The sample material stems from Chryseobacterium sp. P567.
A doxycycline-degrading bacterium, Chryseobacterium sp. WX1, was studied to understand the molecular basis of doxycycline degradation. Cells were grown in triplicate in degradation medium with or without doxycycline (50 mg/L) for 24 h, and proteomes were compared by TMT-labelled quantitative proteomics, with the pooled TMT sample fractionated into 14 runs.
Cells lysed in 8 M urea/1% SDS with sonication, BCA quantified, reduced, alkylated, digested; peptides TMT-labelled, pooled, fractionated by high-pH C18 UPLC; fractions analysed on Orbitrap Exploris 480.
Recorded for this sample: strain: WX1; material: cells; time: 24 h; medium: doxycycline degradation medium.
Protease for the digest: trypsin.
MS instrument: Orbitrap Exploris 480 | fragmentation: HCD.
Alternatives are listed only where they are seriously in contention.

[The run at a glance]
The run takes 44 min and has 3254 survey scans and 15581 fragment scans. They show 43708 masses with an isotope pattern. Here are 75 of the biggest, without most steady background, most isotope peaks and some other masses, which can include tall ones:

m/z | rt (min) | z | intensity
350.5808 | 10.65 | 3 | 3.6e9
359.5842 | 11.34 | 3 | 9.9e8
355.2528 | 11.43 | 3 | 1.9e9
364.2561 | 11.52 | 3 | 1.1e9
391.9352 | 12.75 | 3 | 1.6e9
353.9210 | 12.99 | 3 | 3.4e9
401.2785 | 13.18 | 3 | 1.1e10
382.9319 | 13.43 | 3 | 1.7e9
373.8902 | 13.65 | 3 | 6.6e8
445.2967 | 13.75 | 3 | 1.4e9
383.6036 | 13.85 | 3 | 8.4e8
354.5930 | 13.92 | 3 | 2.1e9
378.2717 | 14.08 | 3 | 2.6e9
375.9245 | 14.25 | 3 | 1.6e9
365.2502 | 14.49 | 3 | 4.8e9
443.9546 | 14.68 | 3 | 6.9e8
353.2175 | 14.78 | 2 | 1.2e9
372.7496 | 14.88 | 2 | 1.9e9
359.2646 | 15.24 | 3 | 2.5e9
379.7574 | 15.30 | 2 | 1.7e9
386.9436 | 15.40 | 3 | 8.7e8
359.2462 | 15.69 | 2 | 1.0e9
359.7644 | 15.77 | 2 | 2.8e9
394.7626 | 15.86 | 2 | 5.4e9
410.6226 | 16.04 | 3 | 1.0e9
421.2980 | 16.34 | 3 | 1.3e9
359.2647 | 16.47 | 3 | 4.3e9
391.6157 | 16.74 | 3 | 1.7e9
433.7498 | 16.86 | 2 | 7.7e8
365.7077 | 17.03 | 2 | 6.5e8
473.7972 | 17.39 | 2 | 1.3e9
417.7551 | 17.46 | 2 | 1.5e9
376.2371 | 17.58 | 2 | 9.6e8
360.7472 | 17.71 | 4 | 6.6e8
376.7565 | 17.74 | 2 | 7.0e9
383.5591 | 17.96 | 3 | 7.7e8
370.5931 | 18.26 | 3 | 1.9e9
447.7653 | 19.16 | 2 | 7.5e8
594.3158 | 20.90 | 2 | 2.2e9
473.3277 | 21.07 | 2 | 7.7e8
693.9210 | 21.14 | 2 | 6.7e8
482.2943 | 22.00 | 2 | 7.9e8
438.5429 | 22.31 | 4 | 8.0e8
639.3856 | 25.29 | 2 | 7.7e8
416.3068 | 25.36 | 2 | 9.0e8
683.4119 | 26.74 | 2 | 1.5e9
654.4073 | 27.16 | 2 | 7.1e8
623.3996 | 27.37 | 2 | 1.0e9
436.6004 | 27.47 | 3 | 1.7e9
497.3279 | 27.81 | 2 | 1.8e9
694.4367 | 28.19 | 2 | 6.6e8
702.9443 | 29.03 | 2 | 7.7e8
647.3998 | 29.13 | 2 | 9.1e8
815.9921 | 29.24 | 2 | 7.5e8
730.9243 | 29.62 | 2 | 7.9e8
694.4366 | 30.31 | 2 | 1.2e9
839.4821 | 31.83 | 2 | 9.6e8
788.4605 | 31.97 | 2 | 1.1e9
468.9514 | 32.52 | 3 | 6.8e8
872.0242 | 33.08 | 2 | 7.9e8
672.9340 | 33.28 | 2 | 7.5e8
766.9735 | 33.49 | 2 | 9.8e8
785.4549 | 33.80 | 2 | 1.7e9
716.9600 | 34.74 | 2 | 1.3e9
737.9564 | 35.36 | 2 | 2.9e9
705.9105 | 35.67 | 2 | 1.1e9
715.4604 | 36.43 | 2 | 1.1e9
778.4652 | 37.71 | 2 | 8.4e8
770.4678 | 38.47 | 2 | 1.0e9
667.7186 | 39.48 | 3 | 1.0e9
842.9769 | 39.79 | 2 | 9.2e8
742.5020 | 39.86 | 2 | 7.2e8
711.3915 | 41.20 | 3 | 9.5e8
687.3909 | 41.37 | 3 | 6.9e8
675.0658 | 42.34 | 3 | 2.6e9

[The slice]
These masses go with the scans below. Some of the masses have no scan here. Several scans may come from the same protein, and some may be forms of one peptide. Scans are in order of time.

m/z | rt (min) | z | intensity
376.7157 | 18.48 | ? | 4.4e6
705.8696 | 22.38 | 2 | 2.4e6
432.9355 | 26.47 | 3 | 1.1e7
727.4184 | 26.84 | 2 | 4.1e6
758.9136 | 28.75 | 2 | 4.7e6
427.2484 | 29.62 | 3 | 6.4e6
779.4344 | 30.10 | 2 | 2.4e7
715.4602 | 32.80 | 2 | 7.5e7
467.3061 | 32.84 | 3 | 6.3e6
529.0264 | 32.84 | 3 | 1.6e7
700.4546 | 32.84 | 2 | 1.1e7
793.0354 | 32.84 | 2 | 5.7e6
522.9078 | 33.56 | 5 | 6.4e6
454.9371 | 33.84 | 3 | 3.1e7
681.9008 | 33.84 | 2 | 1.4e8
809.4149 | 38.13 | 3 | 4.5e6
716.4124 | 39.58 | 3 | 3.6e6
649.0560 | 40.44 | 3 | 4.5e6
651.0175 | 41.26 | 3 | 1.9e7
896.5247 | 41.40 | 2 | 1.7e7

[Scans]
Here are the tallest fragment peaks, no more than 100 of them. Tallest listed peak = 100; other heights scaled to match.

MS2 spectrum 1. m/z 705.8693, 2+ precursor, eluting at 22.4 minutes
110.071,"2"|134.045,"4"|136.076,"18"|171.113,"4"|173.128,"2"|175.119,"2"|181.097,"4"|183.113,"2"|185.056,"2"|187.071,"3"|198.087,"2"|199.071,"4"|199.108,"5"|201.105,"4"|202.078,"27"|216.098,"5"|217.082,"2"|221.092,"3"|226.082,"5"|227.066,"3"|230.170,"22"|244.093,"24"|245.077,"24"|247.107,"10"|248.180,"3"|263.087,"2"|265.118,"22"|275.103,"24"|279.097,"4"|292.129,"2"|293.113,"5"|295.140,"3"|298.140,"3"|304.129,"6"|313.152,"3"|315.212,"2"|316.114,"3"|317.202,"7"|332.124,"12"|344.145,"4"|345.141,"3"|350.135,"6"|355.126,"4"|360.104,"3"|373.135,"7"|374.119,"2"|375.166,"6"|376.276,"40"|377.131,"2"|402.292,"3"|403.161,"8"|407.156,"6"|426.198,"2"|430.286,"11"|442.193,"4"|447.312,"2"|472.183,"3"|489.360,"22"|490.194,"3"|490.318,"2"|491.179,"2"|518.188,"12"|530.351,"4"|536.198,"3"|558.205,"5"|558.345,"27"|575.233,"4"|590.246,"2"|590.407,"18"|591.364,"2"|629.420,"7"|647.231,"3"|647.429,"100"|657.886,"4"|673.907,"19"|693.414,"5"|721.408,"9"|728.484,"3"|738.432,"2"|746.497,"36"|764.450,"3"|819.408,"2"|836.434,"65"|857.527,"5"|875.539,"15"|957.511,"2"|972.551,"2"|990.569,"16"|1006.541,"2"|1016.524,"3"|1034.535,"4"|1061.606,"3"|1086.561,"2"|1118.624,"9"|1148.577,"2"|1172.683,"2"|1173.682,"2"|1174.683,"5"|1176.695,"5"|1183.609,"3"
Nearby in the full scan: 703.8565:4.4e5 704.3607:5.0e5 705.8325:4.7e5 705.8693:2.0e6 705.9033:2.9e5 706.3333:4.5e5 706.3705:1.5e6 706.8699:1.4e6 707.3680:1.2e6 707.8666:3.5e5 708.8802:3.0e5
First choice: EYGADEVGTLK(tmt) (high, 99%)
Marked peaks:
ion	m/z
y1	376.276
y2	489.360
y3	590.407
y4	647.429
y5	746.497
y6	875.539
y7	990.569
y8	1061.606
y9	1118.624
b2	293.113
b3	350.135
b5	536.198
y4-H2O	629.420
y5-H2O	728.484
y6-H2O	857.527
y7-H2O	972.551
b2-H2O	275.103
b3-H2O	332.124
b4-H2O	403.161
b5-H2O	518.188
b6-H2O	647.231
a2	265.118
int. AD	187.071
int. DE-CO	217.082
int. YG	221.092
int. DE-H2O	227.066
int. GAD	244.093
int. DE	245.077
int. YGA	292.129
int. ADE	316.114
int. DEV	344.145
int. GADE	373.135
int. YGAD	407.156
immonium Y	136.076
intact tag	230.170

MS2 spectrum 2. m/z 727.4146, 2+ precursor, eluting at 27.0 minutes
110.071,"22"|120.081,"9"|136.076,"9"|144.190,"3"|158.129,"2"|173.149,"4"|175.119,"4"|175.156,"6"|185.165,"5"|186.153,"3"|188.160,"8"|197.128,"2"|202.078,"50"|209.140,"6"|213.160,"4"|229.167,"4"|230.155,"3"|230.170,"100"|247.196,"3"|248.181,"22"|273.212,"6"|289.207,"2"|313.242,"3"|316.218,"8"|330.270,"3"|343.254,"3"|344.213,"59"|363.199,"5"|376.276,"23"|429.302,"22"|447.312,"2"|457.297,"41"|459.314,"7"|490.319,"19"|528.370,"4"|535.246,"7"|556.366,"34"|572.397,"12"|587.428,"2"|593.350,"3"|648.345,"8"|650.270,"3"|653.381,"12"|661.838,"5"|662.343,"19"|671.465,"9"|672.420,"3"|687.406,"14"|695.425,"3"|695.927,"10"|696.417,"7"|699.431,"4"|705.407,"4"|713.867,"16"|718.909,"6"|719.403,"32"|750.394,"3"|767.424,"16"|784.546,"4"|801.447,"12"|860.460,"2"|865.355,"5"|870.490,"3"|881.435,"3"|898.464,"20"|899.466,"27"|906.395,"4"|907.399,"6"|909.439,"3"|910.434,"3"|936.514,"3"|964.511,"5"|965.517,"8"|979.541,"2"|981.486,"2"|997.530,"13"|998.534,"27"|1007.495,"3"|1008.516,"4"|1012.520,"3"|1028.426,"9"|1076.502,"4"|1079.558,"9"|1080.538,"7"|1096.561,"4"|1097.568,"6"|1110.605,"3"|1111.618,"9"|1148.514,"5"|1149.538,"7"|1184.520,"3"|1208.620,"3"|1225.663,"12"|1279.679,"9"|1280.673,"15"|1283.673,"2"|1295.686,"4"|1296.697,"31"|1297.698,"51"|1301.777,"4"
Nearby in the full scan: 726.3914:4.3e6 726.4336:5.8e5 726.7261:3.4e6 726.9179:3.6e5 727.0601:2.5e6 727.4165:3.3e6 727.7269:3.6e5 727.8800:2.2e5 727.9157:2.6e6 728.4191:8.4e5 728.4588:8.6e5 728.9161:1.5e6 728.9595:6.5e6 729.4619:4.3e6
First choice: (tmt)-NIVMNYNK(tmt) (high, 99%)
Marked peaks:
ion	m/z
y1	376.276
y2	490.319
y3	653.381
y4	767.424
y5	898.464
y6	997.530
b1	344.213
b2	457.297
b3	556.366
b4	687.406
b5	801.447
b6	964.511
y4-NH3	750.394
y5-NH3	881.435
a1	316.218
a2	429.302
a3	528.370
a6	936.514
precursor-NH3^2+	718.909
immonium Y	136.076
intact tag	230.170

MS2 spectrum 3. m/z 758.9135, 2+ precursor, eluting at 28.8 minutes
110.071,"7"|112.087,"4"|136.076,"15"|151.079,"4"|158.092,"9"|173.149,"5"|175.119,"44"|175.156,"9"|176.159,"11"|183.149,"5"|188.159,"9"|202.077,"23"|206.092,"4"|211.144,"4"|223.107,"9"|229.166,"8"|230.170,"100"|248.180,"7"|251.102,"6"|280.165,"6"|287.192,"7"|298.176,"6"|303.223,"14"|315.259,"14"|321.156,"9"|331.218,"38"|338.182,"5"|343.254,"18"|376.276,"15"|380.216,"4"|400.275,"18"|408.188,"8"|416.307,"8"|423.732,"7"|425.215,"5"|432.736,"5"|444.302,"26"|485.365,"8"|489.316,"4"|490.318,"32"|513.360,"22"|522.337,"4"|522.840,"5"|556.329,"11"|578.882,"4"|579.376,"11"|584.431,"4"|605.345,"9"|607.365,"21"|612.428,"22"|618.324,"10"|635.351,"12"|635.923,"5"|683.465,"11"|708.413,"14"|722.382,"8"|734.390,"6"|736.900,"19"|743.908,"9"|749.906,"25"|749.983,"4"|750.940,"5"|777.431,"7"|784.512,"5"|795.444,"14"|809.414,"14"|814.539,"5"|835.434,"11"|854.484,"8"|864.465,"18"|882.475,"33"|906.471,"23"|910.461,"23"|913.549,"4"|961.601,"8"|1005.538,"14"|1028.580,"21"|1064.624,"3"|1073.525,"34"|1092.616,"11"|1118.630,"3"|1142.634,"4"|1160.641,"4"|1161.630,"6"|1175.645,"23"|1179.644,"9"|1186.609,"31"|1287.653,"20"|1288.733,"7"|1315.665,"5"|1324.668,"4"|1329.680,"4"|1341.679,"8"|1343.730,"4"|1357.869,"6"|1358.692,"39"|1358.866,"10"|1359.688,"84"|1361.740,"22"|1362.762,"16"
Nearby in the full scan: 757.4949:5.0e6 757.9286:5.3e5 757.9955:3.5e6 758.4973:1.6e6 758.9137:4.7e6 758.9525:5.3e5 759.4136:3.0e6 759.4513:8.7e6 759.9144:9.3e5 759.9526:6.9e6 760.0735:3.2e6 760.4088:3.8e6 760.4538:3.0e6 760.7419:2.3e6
First choice: (tmt)-TLYTSSPLSYR (high, 99%)
Marked peaks:
ion	m/z
y1	175.119
y2	338.182
y3	425.215
y5	635.351
y6	722.382
y7	809.414
y8	910.461
y9	1073.525
y10	1186.609
b1	331.218
b2	444.302
b3	607.365
b4	708.413
b5	795.444
b6	882.475
b8	1092.616
b9	1179.644
y1-NH3	158.092
y2-NH3	321.156
y3-NH3	408.188
y5-NH3	618.324
b5-H2O	777.431
b6-H2O	864.465
b9-H2O	1161.630
a1	303.223
a2	416.307
a3	579.376
a6	854.484
a8	1064.624
precursor-H2O^2+	749.906
int. SPL-H2O	280.165
int. SPL	298.176
immonium R-NH3	112.087
immonium Y	136.076
intact tag	230.170

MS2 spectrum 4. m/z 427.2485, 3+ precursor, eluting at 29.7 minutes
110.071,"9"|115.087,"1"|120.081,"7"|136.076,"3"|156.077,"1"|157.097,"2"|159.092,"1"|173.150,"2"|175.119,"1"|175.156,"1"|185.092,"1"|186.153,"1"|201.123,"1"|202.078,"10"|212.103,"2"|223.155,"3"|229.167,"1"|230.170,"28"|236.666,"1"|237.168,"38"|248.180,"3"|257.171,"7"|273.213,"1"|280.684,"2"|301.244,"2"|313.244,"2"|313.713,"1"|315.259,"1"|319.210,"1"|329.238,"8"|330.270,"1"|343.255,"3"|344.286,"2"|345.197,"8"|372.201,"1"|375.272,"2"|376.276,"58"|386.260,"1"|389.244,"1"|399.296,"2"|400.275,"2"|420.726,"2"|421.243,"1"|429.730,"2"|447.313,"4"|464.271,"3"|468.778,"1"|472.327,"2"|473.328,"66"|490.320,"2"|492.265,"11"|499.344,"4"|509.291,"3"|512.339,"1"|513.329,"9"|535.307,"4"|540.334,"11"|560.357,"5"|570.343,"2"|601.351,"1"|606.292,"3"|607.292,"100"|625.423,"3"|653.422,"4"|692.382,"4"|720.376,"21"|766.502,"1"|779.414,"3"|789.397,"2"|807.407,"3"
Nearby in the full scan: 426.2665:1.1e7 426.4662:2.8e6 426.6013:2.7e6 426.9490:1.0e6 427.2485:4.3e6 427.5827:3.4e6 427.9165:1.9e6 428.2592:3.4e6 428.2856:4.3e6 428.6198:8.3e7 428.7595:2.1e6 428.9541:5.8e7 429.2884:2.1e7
First choice: (tmt)-DFDLSPK(tmt) (fairly high, 95%)
Marked peaks:
ion	m/z
y1	376.276
y2	473.328
y2^2+	237.168
y3	560.357
y3^2+	280.684
b1	345.197
b2	492.265
b3	607.292
b4	720.376
b5	807.407
b5-H2O	789.397
a2	464.271
a4	692.382
a5	779.414
precursor-H2O^3+	421.243
int. SP-CO	157.097
int. SP	185.092
int. LS	201.123
immonium F	120.081
intact tag	230.170

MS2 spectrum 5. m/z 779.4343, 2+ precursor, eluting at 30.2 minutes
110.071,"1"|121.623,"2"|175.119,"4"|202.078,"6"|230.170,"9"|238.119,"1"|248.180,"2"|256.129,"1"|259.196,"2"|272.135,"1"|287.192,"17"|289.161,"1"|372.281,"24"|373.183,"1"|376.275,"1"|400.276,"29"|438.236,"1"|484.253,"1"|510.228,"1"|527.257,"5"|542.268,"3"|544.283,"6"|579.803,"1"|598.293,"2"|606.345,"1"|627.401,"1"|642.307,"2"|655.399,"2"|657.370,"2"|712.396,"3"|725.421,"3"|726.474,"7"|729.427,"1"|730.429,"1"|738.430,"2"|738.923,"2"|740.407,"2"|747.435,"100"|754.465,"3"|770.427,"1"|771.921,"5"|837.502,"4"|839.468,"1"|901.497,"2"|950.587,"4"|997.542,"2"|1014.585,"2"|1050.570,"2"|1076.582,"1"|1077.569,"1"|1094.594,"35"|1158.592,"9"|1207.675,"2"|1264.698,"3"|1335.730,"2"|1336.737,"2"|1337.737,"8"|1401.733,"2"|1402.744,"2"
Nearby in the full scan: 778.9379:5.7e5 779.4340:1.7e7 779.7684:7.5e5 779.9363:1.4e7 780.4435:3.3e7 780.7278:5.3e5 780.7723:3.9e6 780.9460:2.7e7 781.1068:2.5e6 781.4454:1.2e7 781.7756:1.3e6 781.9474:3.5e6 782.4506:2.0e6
First choice: (tmt)-GIPGTVM(ox)LPGTNR (high, 99%)
Marked peaks:
ion	m/z
y1	175.119
y2	289.161
y5	544.283
y6	657.370
y11	1158.592
y11^2+	579.803
b1	287.192
b2	400.276
b5	655.399
b6	754.465
b7	901.497
b8	1014.585
y2-NH3	272.135
y3-NH3	373.183
y5-NH3	527.257
y7-CH4SO	740.407
y8-CH4SO	839.468
y10-CH4SO	997.542
y11-CH4SO	1094.594
y12-CH4SO	1207.675
b7-CH4SO	837.502
b8-CH4SO	950.587
a1	259.196
a2	372.281
a5	627.401
a6	726.474
precursor-CH4SO^2+	747.435
precursor-H2O^2+	770.427
int. PGT-H2O	238.119
int. PGT	256.129
intact tag	230.170

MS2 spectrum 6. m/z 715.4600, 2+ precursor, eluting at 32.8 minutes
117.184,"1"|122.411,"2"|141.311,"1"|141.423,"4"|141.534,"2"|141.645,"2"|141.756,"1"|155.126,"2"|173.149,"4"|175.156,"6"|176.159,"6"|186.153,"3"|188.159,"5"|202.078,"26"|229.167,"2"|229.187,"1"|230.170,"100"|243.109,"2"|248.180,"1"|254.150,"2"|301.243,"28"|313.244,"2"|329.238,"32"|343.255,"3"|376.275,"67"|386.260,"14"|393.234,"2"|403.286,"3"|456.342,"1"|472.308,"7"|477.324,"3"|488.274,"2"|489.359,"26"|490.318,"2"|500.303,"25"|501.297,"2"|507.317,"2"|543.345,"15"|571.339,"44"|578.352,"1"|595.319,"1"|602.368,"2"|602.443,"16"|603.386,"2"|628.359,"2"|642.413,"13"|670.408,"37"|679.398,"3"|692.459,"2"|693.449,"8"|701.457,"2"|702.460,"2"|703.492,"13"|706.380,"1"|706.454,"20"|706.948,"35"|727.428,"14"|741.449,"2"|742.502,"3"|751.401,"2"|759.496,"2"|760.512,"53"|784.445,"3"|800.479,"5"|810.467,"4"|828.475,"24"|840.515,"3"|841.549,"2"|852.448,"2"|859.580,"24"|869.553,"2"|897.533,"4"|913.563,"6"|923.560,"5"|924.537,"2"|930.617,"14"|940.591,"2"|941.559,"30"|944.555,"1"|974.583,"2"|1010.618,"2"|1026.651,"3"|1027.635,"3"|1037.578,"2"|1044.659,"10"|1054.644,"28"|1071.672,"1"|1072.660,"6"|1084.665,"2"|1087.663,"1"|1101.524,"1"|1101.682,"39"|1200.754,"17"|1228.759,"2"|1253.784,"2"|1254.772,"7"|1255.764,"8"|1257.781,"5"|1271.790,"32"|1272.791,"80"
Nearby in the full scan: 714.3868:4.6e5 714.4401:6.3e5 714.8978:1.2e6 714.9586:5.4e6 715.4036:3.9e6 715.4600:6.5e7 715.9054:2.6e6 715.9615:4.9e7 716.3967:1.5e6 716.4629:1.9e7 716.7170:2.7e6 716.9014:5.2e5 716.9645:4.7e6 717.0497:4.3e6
First choice: (tmt)-VGNAVGTLIK(tmt) (high, 99%)
Marked peaks:
ion	m/z
y1	376.275
y2	489.359
y3	602.443
y4	703.492
y5	760.512
y6	859.580
y7	930.617
y8	1044.659
y9	1101.682
b1	329.238
b2	386.260
b3	500.303
b4	571.339
b5	670.408
b6	727.428
b7	828.475
b8	941.559
b9	1054.644
y5-H2O	742.502
y8-H2O	1026.651
y8-NH3	1027.635
y9-NH3	1084.665
b7-H2O	810.467
b8-NH3	924.537
a1	301.243
a3	472.308
a4	543.345
a5	642.413
a7	800.479
a8	913.563
precursor-H2O^2+	706.454
precursor-NH3^2+	706.948
int. GNA	243.109
intact tag	230.170

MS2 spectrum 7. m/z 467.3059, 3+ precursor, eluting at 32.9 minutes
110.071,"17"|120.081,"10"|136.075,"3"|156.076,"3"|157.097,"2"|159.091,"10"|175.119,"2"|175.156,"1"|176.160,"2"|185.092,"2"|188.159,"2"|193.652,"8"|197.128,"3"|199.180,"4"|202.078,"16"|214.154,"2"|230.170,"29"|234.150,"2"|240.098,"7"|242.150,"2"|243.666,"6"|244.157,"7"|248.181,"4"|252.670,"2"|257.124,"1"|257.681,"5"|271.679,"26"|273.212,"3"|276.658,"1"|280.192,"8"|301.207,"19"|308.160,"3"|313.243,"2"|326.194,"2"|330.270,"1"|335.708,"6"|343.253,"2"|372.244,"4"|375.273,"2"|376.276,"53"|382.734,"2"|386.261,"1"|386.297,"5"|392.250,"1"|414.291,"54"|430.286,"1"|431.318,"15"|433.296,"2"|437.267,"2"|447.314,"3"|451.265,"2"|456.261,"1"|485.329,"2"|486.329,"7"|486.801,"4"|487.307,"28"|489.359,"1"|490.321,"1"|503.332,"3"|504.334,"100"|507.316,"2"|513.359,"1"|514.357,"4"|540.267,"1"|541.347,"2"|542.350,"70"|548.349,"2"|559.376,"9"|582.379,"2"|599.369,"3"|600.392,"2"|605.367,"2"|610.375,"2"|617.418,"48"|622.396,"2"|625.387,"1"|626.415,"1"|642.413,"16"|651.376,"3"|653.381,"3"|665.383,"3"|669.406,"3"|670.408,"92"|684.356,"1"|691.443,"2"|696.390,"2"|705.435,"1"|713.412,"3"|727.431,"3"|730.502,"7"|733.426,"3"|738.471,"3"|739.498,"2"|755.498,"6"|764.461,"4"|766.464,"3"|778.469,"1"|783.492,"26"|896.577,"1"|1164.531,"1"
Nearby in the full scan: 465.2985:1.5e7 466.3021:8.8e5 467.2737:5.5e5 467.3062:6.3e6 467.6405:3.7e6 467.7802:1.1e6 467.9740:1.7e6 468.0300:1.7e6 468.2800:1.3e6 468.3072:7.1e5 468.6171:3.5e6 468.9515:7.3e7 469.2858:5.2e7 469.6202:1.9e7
First choice: (tmt)-AIQQLIQK(tmt) (high, 99%)
Marked peaks:
ion	m/z
y1	376.276
y2	504.334
y2^2+	252.670
y3	617.418
y4	730.502
b1	301.207
b2	414.291
b3	542.350
b4	670.408
b5	783.492
b6	896.577
y2-NH3	487.307
y2-NH3^2+	244.157
y3-NH3	600.392
b4-NH3	653.381
b5-NH3	766.464
a1	273.212
a2	386.297
a3	514.357
a4	642.413
a5	755.498
int. IQ-CO	214.154
int. IQ	242.150
int. QQ	257.124
intact tag	230.170

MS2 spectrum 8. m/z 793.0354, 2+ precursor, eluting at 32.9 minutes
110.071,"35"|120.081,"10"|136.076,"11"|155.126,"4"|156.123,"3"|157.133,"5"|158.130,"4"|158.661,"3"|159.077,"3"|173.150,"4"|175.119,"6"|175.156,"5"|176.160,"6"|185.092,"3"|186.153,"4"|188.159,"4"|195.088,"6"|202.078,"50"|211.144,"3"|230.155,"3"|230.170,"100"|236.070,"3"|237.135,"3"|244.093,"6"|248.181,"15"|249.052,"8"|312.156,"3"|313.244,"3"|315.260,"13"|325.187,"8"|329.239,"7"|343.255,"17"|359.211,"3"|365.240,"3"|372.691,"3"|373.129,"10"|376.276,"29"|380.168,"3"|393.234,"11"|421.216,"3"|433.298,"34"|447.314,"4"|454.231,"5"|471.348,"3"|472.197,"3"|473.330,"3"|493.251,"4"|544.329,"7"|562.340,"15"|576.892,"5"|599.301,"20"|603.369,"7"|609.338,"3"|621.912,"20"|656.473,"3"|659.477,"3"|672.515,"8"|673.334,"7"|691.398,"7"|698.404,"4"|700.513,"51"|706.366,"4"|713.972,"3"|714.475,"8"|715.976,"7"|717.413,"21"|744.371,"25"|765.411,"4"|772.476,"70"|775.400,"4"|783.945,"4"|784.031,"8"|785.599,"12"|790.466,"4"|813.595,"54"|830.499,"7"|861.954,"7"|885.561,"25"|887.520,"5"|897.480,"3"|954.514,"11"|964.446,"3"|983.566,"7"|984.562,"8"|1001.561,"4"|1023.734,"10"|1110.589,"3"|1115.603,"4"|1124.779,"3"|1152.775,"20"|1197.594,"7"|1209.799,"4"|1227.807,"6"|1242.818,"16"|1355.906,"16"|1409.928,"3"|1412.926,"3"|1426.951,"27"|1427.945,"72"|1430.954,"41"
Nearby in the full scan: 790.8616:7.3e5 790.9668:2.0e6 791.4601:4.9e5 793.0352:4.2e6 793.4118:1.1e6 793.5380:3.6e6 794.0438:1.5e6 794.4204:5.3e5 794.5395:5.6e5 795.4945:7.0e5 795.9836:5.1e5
First choice: (tmt)-IK(tmt)LPIEGK(tmt) (high, 98%)
Marked peaks:
ion	m/z
y1	376.276
y2	433.298
y3	562.340
y5	772.476
y6	885.561
y7	1242.818
y7^2+	621.912
b1	343.255
b2	700.513
b3	813.595
b5	1023.734
b6	1152.775
b6^2+	576.892
b7	1209.799
y3-H2O	544.329
b4-NH3^2+	447.314
a1	315.260
a2	672.515
a3	785.599
a6	1124.779
precursor-H2O^2+	784.031
intact tag	230.170

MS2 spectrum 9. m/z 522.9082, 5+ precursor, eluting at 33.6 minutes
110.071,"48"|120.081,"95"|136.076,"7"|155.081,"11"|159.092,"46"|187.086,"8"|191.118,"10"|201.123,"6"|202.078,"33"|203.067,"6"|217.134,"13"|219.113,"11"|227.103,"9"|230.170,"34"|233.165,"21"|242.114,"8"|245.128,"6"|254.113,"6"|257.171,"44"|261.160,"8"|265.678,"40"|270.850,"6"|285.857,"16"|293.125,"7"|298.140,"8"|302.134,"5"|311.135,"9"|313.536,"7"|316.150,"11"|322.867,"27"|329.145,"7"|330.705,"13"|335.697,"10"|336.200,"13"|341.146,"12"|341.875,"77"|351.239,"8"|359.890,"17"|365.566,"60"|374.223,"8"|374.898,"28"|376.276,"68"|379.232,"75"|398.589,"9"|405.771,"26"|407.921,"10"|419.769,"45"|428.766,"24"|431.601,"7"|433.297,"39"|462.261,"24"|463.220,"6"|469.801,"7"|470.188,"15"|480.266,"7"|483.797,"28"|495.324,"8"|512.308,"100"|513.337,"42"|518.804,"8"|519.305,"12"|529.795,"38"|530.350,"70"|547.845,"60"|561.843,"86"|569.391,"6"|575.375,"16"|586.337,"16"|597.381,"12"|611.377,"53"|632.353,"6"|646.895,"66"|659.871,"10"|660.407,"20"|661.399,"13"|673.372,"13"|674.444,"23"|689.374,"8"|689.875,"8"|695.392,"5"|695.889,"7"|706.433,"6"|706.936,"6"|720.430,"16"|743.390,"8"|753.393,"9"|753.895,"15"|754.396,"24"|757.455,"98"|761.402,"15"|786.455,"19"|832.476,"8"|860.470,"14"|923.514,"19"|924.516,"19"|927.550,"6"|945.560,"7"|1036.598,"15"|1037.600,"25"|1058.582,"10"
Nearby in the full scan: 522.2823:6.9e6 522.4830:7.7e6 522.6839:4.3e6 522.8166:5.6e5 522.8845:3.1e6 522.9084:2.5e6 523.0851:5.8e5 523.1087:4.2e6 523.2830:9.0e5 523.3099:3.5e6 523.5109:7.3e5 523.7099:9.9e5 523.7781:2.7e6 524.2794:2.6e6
First choice: (tmt)-K(tmt)NHQGVVAFISDVPFHK(tmt) (high, 99%)
Marked peaks:
ion	m/z
y1	376.276
y2	513.337
y2^2+	257.171
y3	660.407
y3^2+	330.705
y4	757.455
y4^2+	379.232
y5^2+	428.766
y7	1058.582
y7^2+	529.795
y8^2+	586.337
y9^2+	659.871
y10^2+	695.392
b2^2+	351.239
b3^2+	419.769
b4^2+	483.797
b4^3+	322.867
b5^2+	512.308
b5^3+	341.875
b6^2+	561.843
b6^3+	374.898
b7^2+	611.377
b7^3+	407.921
b8^2+	646.895
b8^3+	431.601
b9^2+	720.430
y2-H2O	495.324
precursor-H2O^5+	519.305
int. AF-CO	191.118
int. IS	201.123
int. SD	203.067
int. PF-CO	217.134
int. AF	219.113
int. FI-CO	233.165
int. PF	245.128
int. FI	261.160
int. ISD-H2O	298.140
int. SDV	302.134
int. ISD	316.150
int. FISD	463.220
immonium H	110.071
immonium F	120.081
intact tag	230.170
y10^2+ iso1	695.889

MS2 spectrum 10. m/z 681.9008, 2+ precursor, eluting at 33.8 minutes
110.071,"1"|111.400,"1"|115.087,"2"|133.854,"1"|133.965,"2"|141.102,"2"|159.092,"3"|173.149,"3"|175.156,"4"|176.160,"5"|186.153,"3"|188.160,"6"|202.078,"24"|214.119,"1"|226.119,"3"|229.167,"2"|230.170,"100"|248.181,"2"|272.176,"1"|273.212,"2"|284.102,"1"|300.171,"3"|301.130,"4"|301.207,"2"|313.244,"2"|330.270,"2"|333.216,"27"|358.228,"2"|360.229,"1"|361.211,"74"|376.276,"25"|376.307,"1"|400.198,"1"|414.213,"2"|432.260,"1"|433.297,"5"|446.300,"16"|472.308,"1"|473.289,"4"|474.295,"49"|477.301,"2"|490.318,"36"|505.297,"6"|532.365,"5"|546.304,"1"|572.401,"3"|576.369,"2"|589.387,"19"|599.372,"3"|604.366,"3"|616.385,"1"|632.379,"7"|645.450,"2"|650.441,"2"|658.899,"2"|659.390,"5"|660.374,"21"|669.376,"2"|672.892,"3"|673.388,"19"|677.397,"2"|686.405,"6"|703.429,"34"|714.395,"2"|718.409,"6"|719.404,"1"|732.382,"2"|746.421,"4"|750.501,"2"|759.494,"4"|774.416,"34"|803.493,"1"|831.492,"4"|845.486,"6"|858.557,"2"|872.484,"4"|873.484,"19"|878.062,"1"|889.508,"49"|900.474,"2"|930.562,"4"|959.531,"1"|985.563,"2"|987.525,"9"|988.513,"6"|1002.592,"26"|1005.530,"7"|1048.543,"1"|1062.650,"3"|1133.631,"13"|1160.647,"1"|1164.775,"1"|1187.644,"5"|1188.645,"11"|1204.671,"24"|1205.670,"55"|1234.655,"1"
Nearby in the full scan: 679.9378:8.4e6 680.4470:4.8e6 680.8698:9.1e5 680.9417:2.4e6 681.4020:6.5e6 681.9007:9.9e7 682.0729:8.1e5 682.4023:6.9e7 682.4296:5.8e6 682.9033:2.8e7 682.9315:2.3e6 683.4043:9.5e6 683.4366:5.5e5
First choice: (tmt)-MIWNVNK(tmt) (high, 99%)
Marked peaks:
ion	m/z
y1	376.276
y2	490.318
y3	589.387
y4	703.429
y5	889.508
y6	1002.592
b1	361.211
b2	474.295
b3	660.374
b4	774.416
b5	873.484
b6	987.525
y2-H2O	472.308
y2-NH3	473.289
y4-NH3	686.405
y5-NH3	872.484
y6-NH3	985.563
a1	333.216
a2	446.300
a3	632.379
a4	746.421
a5	845.486
a6	959.531
precursor-H2O^2+	672.892
precursor-NH3^2+	673.388
int. NV	214.119
int. IW-CO	272.176
int. IW	300.171
int. WN	301.130
int. WNV	400.198
int. IWN	414.213
immonium W	159.092
intact tag	230.170

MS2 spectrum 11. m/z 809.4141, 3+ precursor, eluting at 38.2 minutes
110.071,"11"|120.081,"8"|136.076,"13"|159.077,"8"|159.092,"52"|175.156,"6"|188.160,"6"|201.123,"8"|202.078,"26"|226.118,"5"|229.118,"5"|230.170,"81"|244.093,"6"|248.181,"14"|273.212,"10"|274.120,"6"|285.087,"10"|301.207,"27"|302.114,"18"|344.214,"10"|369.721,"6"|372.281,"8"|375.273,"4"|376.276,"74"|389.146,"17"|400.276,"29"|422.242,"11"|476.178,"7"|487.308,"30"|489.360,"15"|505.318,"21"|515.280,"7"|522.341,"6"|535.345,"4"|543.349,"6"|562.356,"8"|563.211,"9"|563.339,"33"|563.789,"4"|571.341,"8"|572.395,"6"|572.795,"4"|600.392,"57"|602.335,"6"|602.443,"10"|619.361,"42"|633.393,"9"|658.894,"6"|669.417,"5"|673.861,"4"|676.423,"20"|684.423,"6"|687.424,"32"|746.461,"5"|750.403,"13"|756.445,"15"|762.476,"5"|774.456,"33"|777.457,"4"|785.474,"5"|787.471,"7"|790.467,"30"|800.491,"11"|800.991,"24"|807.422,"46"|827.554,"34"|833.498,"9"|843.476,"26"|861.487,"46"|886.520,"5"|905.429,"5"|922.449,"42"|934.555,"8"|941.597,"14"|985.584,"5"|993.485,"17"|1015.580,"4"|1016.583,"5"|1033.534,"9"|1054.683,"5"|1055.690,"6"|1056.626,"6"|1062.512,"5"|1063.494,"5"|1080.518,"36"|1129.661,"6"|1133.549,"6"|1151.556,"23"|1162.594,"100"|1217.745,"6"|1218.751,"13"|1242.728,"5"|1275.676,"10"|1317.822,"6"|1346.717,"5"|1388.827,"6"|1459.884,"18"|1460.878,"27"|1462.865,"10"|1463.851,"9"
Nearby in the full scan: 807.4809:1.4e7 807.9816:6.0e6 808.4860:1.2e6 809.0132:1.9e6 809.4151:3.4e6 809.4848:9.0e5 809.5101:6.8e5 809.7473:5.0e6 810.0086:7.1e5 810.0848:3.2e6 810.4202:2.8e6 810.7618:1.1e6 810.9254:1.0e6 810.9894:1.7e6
First choice: (tmt)-GSLISSSWDIASADGMNEK(tmt) (high, 99%)
Marked peaks:
ion	m/z
y1	376.276
y2	505.318
y3	619.361
y4	750.403
y5	807.422
y6	922.449
y7	993.485
y8	1080.518
y9	1151.556
b3	487.308
b4	600.392
b5	687.424
b6	774.456
b7	861.487
b9	1162.594
b10	1275.676
b11	1346.717
y3-NH3	602.335
y6-NH3	905.429
y8-H2O	1062.512
y8-NH3	1063.494
y9-H2O	1133.549
b5-H2O	669.417
b6-H2O	756.445
b7-H2O	843.476
a4	572.395
a6	746.461
a7	833.498
int. AS	159.077
int. SL	201.123
int. DI	229.118
int. NE	244.093
int. SW	274.120
int. WD	302.114
int. SWD	389.146
int. SSWD	476.178
immonium W	159.092
intact tag	230.170

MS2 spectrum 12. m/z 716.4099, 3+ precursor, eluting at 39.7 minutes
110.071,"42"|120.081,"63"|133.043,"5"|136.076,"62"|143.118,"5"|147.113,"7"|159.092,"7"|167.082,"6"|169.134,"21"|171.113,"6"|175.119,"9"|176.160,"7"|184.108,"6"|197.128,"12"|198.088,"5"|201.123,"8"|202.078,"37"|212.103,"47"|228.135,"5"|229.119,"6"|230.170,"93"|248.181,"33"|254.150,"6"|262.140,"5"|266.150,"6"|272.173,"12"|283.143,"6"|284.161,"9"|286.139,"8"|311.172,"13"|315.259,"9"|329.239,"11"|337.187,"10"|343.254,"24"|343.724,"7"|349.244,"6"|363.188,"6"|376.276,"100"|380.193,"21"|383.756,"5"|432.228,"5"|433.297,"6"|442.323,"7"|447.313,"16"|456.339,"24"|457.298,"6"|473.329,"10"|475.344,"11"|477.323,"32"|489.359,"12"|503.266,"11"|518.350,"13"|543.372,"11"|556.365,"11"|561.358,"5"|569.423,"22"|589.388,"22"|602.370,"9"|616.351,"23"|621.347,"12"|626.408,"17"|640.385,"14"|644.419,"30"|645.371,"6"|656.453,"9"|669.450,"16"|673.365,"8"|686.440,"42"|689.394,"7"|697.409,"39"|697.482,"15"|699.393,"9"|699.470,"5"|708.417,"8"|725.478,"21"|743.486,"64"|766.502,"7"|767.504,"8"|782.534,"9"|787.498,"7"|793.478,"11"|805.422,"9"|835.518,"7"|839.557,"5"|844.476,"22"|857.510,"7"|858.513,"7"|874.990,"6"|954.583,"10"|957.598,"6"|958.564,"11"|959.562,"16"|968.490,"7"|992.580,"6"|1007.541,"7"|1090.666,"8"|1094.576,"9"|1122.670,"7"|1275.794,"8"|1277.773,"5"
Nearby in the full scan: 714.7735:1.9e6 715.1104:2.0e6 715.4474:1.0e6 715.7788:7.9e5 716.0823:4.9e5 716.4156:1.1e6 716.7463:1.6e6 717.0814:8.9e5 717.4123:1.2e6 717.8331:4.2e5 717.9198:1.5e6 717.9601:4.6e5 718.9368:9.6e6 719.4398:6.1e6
First choice: (tmt)-VITTVPNVSYFGYTK(tmt) (high, 99%)
Marked peaks:
ion	m/z
y1	376.276
y2	477.323
y3	640.385
y4	697.409
y5	844.476
y6	1007.541
y7	1094.576
b1	329.239
b2	442.323
b3	543.372
b4	644.419
b5	743.486
b7	954.583
b4-H2O	626.408
b5-H2O	725.478
b9-H2O	1122.670
int. VPN	311.172
immonium F	120.081
immonium Y	136.076
intact tag	230.170

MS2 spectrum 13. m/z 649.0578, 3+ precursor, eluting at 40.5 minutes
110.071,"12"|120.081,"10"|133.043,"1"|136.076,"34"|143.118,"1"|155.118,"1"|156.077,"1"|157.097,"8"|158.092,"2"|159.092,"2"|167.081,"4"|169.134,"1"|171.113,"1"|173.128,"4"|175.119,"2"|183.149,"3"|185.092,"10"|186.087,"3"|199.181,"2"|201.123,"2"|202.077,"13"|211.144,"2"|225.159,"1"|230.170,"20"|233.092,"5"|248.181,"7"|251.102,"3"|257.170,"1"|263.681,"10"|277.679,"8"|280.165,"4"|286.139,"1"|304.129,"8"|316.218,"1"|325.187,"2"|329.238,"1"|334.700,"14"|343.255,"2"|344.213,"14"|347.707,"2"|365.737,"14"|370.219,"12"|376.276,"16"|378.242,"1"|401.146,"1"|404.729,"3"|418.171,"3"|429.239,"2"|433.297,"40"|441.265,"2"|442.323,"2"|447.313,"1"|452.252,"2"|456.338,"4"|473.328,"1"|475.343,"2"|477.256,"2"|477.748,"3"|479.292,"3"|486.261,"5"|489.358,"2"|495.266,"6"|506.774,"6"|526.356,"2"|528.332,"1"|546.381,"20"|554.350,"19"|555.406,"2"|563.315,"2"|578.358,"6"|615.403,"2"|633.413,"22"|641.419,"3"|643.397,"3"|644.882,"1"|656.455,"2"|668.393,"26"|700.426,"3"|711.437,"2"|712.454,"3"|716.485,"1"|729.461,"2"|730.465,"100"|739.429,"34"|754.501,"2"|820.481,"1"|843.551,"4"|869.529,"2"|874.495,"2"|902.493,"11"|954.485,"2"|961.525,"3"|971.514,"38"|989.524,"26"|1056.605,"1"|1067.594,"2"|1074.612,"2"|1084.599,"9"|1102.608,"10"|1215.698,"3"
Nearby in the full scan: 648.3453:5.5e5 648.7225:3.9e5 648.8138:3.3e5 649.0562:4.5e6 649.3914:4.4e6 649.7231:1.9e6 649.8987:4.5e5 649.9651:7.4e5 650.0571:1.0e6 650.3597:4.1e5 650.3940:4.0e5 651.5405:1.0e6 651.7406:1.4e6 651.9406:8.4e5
First choice: (tmt)-NPINAYSIIPSIGK(tmt) (high, 99%)
Marked peaks:
ion	m/z
y1	376.276
y2	433.297
y3	546.381
y4	633.413
y5	730.465
y5^2+	365.737
y6	843.551
b1	344.213
b2	441.265
b3	554.350
b4	668.393
b5	739.429
b6	902.493
b7	989.524
b8	1102.608
b9	1215.698
y4-H2O	615.403
y5-H2O	712.454
b7-H2O	971.514
b8-H2O	1084.599
a1	316.218
a3	526.356
a5	711.437
a6	874.495
a7	961.525
a8	1074.612
int. IG-CO	143.118
int. PS-CO	157.097
int. NA-CO	158.092
int. PS-H2O	167.081
int. IG	171.113
int. SI-CO	173.128
int. PI-CO	183.149
int. PS	185.092
int. NA	186.087
int. SI	201.123
int. PI	211.144
int. YS-H2O	233.092
int. YS	251.102
int. PIN	325.187
immonium Y	136.076
intact tag	230.170

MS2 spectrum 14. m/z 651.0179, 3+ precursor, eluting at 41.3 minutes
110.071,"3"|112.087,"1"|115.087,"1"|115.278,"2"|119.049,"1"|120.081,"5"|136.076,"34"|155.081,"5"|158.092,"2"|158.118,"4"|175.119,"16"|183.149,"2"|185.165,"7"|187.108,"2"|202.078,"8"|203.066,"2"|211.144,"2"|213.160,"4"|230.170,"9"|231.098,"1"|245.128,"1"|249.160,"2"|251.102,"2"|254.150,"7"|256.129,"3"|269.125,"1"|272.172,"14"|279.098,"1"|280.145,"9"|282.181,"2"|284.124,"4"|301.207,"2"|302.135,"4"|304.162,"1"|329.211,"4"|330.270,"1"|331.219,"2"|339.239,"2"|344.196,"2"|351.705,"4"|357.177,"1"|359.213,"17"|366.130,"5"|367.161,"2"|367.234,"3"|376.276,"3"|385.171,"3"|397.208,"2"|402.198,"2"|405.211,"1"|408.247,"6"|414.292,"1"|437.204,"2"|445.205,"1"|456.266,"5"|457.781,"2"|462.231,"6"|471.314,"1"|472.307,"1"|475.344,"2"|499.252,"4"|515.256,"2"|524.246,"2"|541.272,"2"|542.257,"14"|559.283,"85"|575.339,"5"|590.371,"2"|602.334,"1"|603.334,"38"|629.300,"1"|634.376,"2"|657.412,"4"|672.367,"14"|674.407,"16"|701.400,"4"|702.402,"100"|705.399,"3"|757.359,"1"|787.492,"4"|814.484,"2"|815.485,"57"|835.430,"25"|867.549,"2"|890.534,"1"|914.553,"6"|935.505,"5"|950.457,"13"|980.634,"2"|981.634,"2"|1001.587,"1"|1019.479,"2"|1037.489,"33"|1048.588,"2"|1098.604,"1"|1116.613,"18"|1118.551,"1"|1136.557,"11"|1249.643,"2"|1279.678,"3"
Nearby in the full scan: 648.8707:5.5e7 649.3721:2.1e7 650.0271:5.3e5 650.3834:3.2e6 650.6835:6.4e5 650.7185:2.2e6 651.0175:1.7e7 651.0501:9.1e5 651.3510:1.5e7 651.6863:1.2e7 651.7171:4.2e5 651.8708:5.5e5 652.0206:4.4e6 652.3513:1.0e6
First choice: (tmt)-EPFVIVSDYIPGTER (high, 99%)
Marked peaks:
ion	m/z
y1	175.119
y2	304.162
y3	405.211
y4	462.231
y5	559.283
y5^2+	280.145
y6	672.367
y7	835.430
y8	950.457
y9	1037.489
y10	1136.557
y11	1249.643
b1	359.213
b2	456.266
b3	603.334
b4	702.402
b5	815.485
b6	914.553
b7	1001.587
b8	1116.613
b9	1279.678
y1-NH3	158.092
y4-NH3	445.205
y5-H2O	541.272
y5-NH3	542.257
y9-H2O	1019.479
y10-H2O	1118.551
b8-H2O	1098.604
a1	331.219
a3	575.339
a4	674.407
a5	787.492
int. PG	155.081
int. IP-CO	183.149
int. VI-CO	185.165
int. VS	187.108
int. SD	203.066
int. IP	211.144
int. VI	213.160
int. TE	231.098
int. PF	245.128
int. DY-CO	251.102
int. PGT	256.129
int. DY	279.098
int. VSD-H2O	284.124
int. VSD	302.135
int. PFV	344.196
int. SDY	366.130
int. PGTE	385.171
immonium R-NH3	112.087
immonium F	120.081
immonium Y	136.076
intact tag	230.170

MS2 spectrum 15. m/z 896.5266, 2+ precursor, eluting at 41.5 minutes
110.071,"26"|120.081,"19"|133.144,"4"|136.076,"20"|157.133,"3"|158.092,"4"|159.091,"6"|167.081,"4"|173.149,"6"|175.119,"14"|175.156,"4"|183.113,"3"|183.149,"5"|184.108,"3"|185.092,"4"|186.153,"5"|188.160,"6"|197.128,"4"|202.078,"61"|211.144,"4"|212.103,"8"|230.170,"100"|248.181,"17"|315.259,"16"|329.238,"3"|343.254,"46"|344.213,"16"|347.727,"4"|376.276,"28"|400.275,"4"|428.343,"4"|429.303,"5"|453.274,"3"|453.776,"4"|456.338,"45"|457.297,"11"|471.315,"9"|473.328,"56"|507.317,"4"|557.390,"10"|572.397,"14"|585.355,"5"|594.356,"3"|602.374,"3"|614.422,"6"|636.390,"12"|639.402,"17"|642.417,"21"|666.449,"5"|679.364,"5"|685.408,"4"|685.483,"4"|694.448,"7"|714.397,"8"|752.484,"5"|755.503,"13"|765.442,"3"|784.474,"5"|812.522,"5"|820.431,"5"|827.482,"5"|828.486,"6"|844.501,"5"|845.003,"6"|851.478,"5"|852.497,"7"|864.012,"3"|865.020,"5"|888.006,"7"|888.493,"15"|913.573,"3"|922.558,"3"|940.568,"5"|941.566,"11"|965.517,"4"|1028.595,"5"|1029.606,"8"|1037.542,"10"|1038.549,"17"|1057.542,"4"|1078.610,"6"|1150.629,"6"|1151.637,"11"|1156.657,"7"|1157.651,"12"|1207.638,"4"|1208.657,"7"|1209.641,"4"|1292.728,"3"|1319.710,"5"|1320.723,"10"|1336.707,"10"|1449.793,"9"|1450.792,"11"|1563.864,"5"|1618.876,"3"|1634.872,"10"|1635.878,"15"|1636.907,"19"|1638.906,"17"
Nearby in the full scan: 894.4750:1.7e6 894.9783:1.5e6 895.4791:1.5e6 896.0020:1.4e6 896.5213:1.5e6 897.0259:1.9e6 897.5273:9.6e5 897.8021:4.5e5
First choice: (tmt)-LLWLGESQYPK(tmt) (high, 99%)
Marked peaks:
ion	m/z
y1	376.276
y2	473.328
y3	636.390
y5	851.478
y7	1037.542
y8	1150.629
y9	1336.707
y10	1449.793
b1	343.254
b2	456.338
b3	642.417
b4	755.503
b5	812.522
b6	941.566
b7	1028.595
b8	1156.657
b9	1319.710
a1	315.259
a2	428.343
a3	614.422
a6	913.573
precursor-NH3^2+	888.006
immonium Y	136.076
immonium W	159.091
intact tag	230.170
y10 iso1	1450.792

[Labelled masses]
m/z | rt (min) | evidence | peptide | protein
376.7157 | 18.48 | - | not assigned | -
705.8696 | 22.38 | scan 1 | EYGADEVGTLK(tmt) | lepA
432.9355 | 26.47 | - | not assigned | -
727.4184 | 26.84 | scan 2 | (tmt)-NIVMNYNK(tmt) | Polyketide cyclase (A0A411DKY1)
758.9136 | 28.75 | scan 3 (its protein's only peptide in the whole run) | (tmt)-TLYTSSPLSYR | NAD(P)/FAD-dependent oxidoreductase (A0A411DNT7) (rests on one peptide)
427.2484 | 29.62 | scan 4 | (tmt)-DFDLSPK(tmt) | a variant or close relative of Linear amide C-N hydrolase (A0A411DJC6)
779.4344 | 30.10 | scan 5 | (tmt)-GIPGTVM(ox)LPGTNR | Linear amide C-N hydrolase (A0A411DJC6)
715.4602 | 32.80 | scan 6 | (tmt)-VGNAVGTLIK(tmt) | Uncharacterized protein (A0A411DJ26)
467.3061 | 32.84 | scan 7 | (tmt)-AIQQLIQK(tmt) | Polyketide cyclase (A0A411DKY1)
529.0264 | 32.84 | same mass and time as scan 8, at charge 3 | (tmt)-IK(tmt)LPIEGK(tmt) | rlmB
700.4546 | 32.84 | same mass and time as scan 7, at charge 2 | (tmt)-AIQQLIQK(tmt) | Polyketide cyclase (A0A411DKY1)
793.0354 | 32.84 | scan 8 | (tmt)-IK(tmt)LPIEGK(tmt) | rlmB
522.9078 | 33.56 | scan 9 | (tmt)-K(tmt)NHQGVVAFISDVPFHK(tmt) | rlmB
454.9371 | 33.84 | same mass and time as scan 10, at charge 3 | (tmt)-MIWNVNK(tmt) | Uncharacterized protein (A0A411DJ26)
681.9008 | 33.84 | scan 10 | (tmt)-MIWNVNK(tmt) | Uncharacterized protein (A0A411DJ26)
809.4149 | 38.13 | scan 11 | (tmt)-GSLISSSWDIASADGMNEK(tmt) | Linear amide C-N hydrolase (A0A411DJC6)
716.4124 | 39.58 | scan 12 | (tmt)-VITTVPNVSYFGYTK(tmt) | lepA
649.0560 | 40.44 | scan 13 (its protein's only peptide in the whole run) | (tmt)-NPINAYSIIPSIGK(tmt) | M1 family peptidase (A0A411DQ93) (rests on one peptide)
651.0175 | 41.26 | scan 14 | (tmt)-EPFVIVSDYIPGTER | Linear amide C-N hydrolase (A0A411DJC6)
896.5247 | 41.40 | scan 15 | (tmt)-LLWLGESQYPK(tmt) | Linear amide C-N hydrolase (A0A411DJC6)

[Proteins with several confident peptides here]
- Scans 1 and 12: 2 peptides of Elongation factor 4 (lepA, A0A411DS79, Chryseobacterium indologenes). These scans cover residues 230-240 and 362-376 of its 598 residues.
- Scans 2 and 7: 2 peptides of Polyketide cyclase (EU348_07540, A0A411DKY1, Chryseobacterium indologenes). These scans cover residues 220-227 and 304-311 of its 346 residues.
- Scans 4, 5, 11, 14 and 15: 5 peptides of Linear amide C-N hydrolase (EU348_04590, A0A411DJC6, Chryseobacterium indologenes) or of its close relatives.
- Scans 6 and 10: 2 peptides of Uncharacterized protein (EU348_03895, A0A411DJ26, Chryseobacterium indologenes). These scans cover residues 151-157 and 187-196 of its 349 residues.
- Scans 8 and 9: 2 peptides of 23S rRNA (Guanosine(2251)-2'-O)-methyltransferase RlmB (rlmB, A0A411DJB4, Chryseobacterium indologenes). These scans cover residues 64-80 and 214-221 of its 249 residues.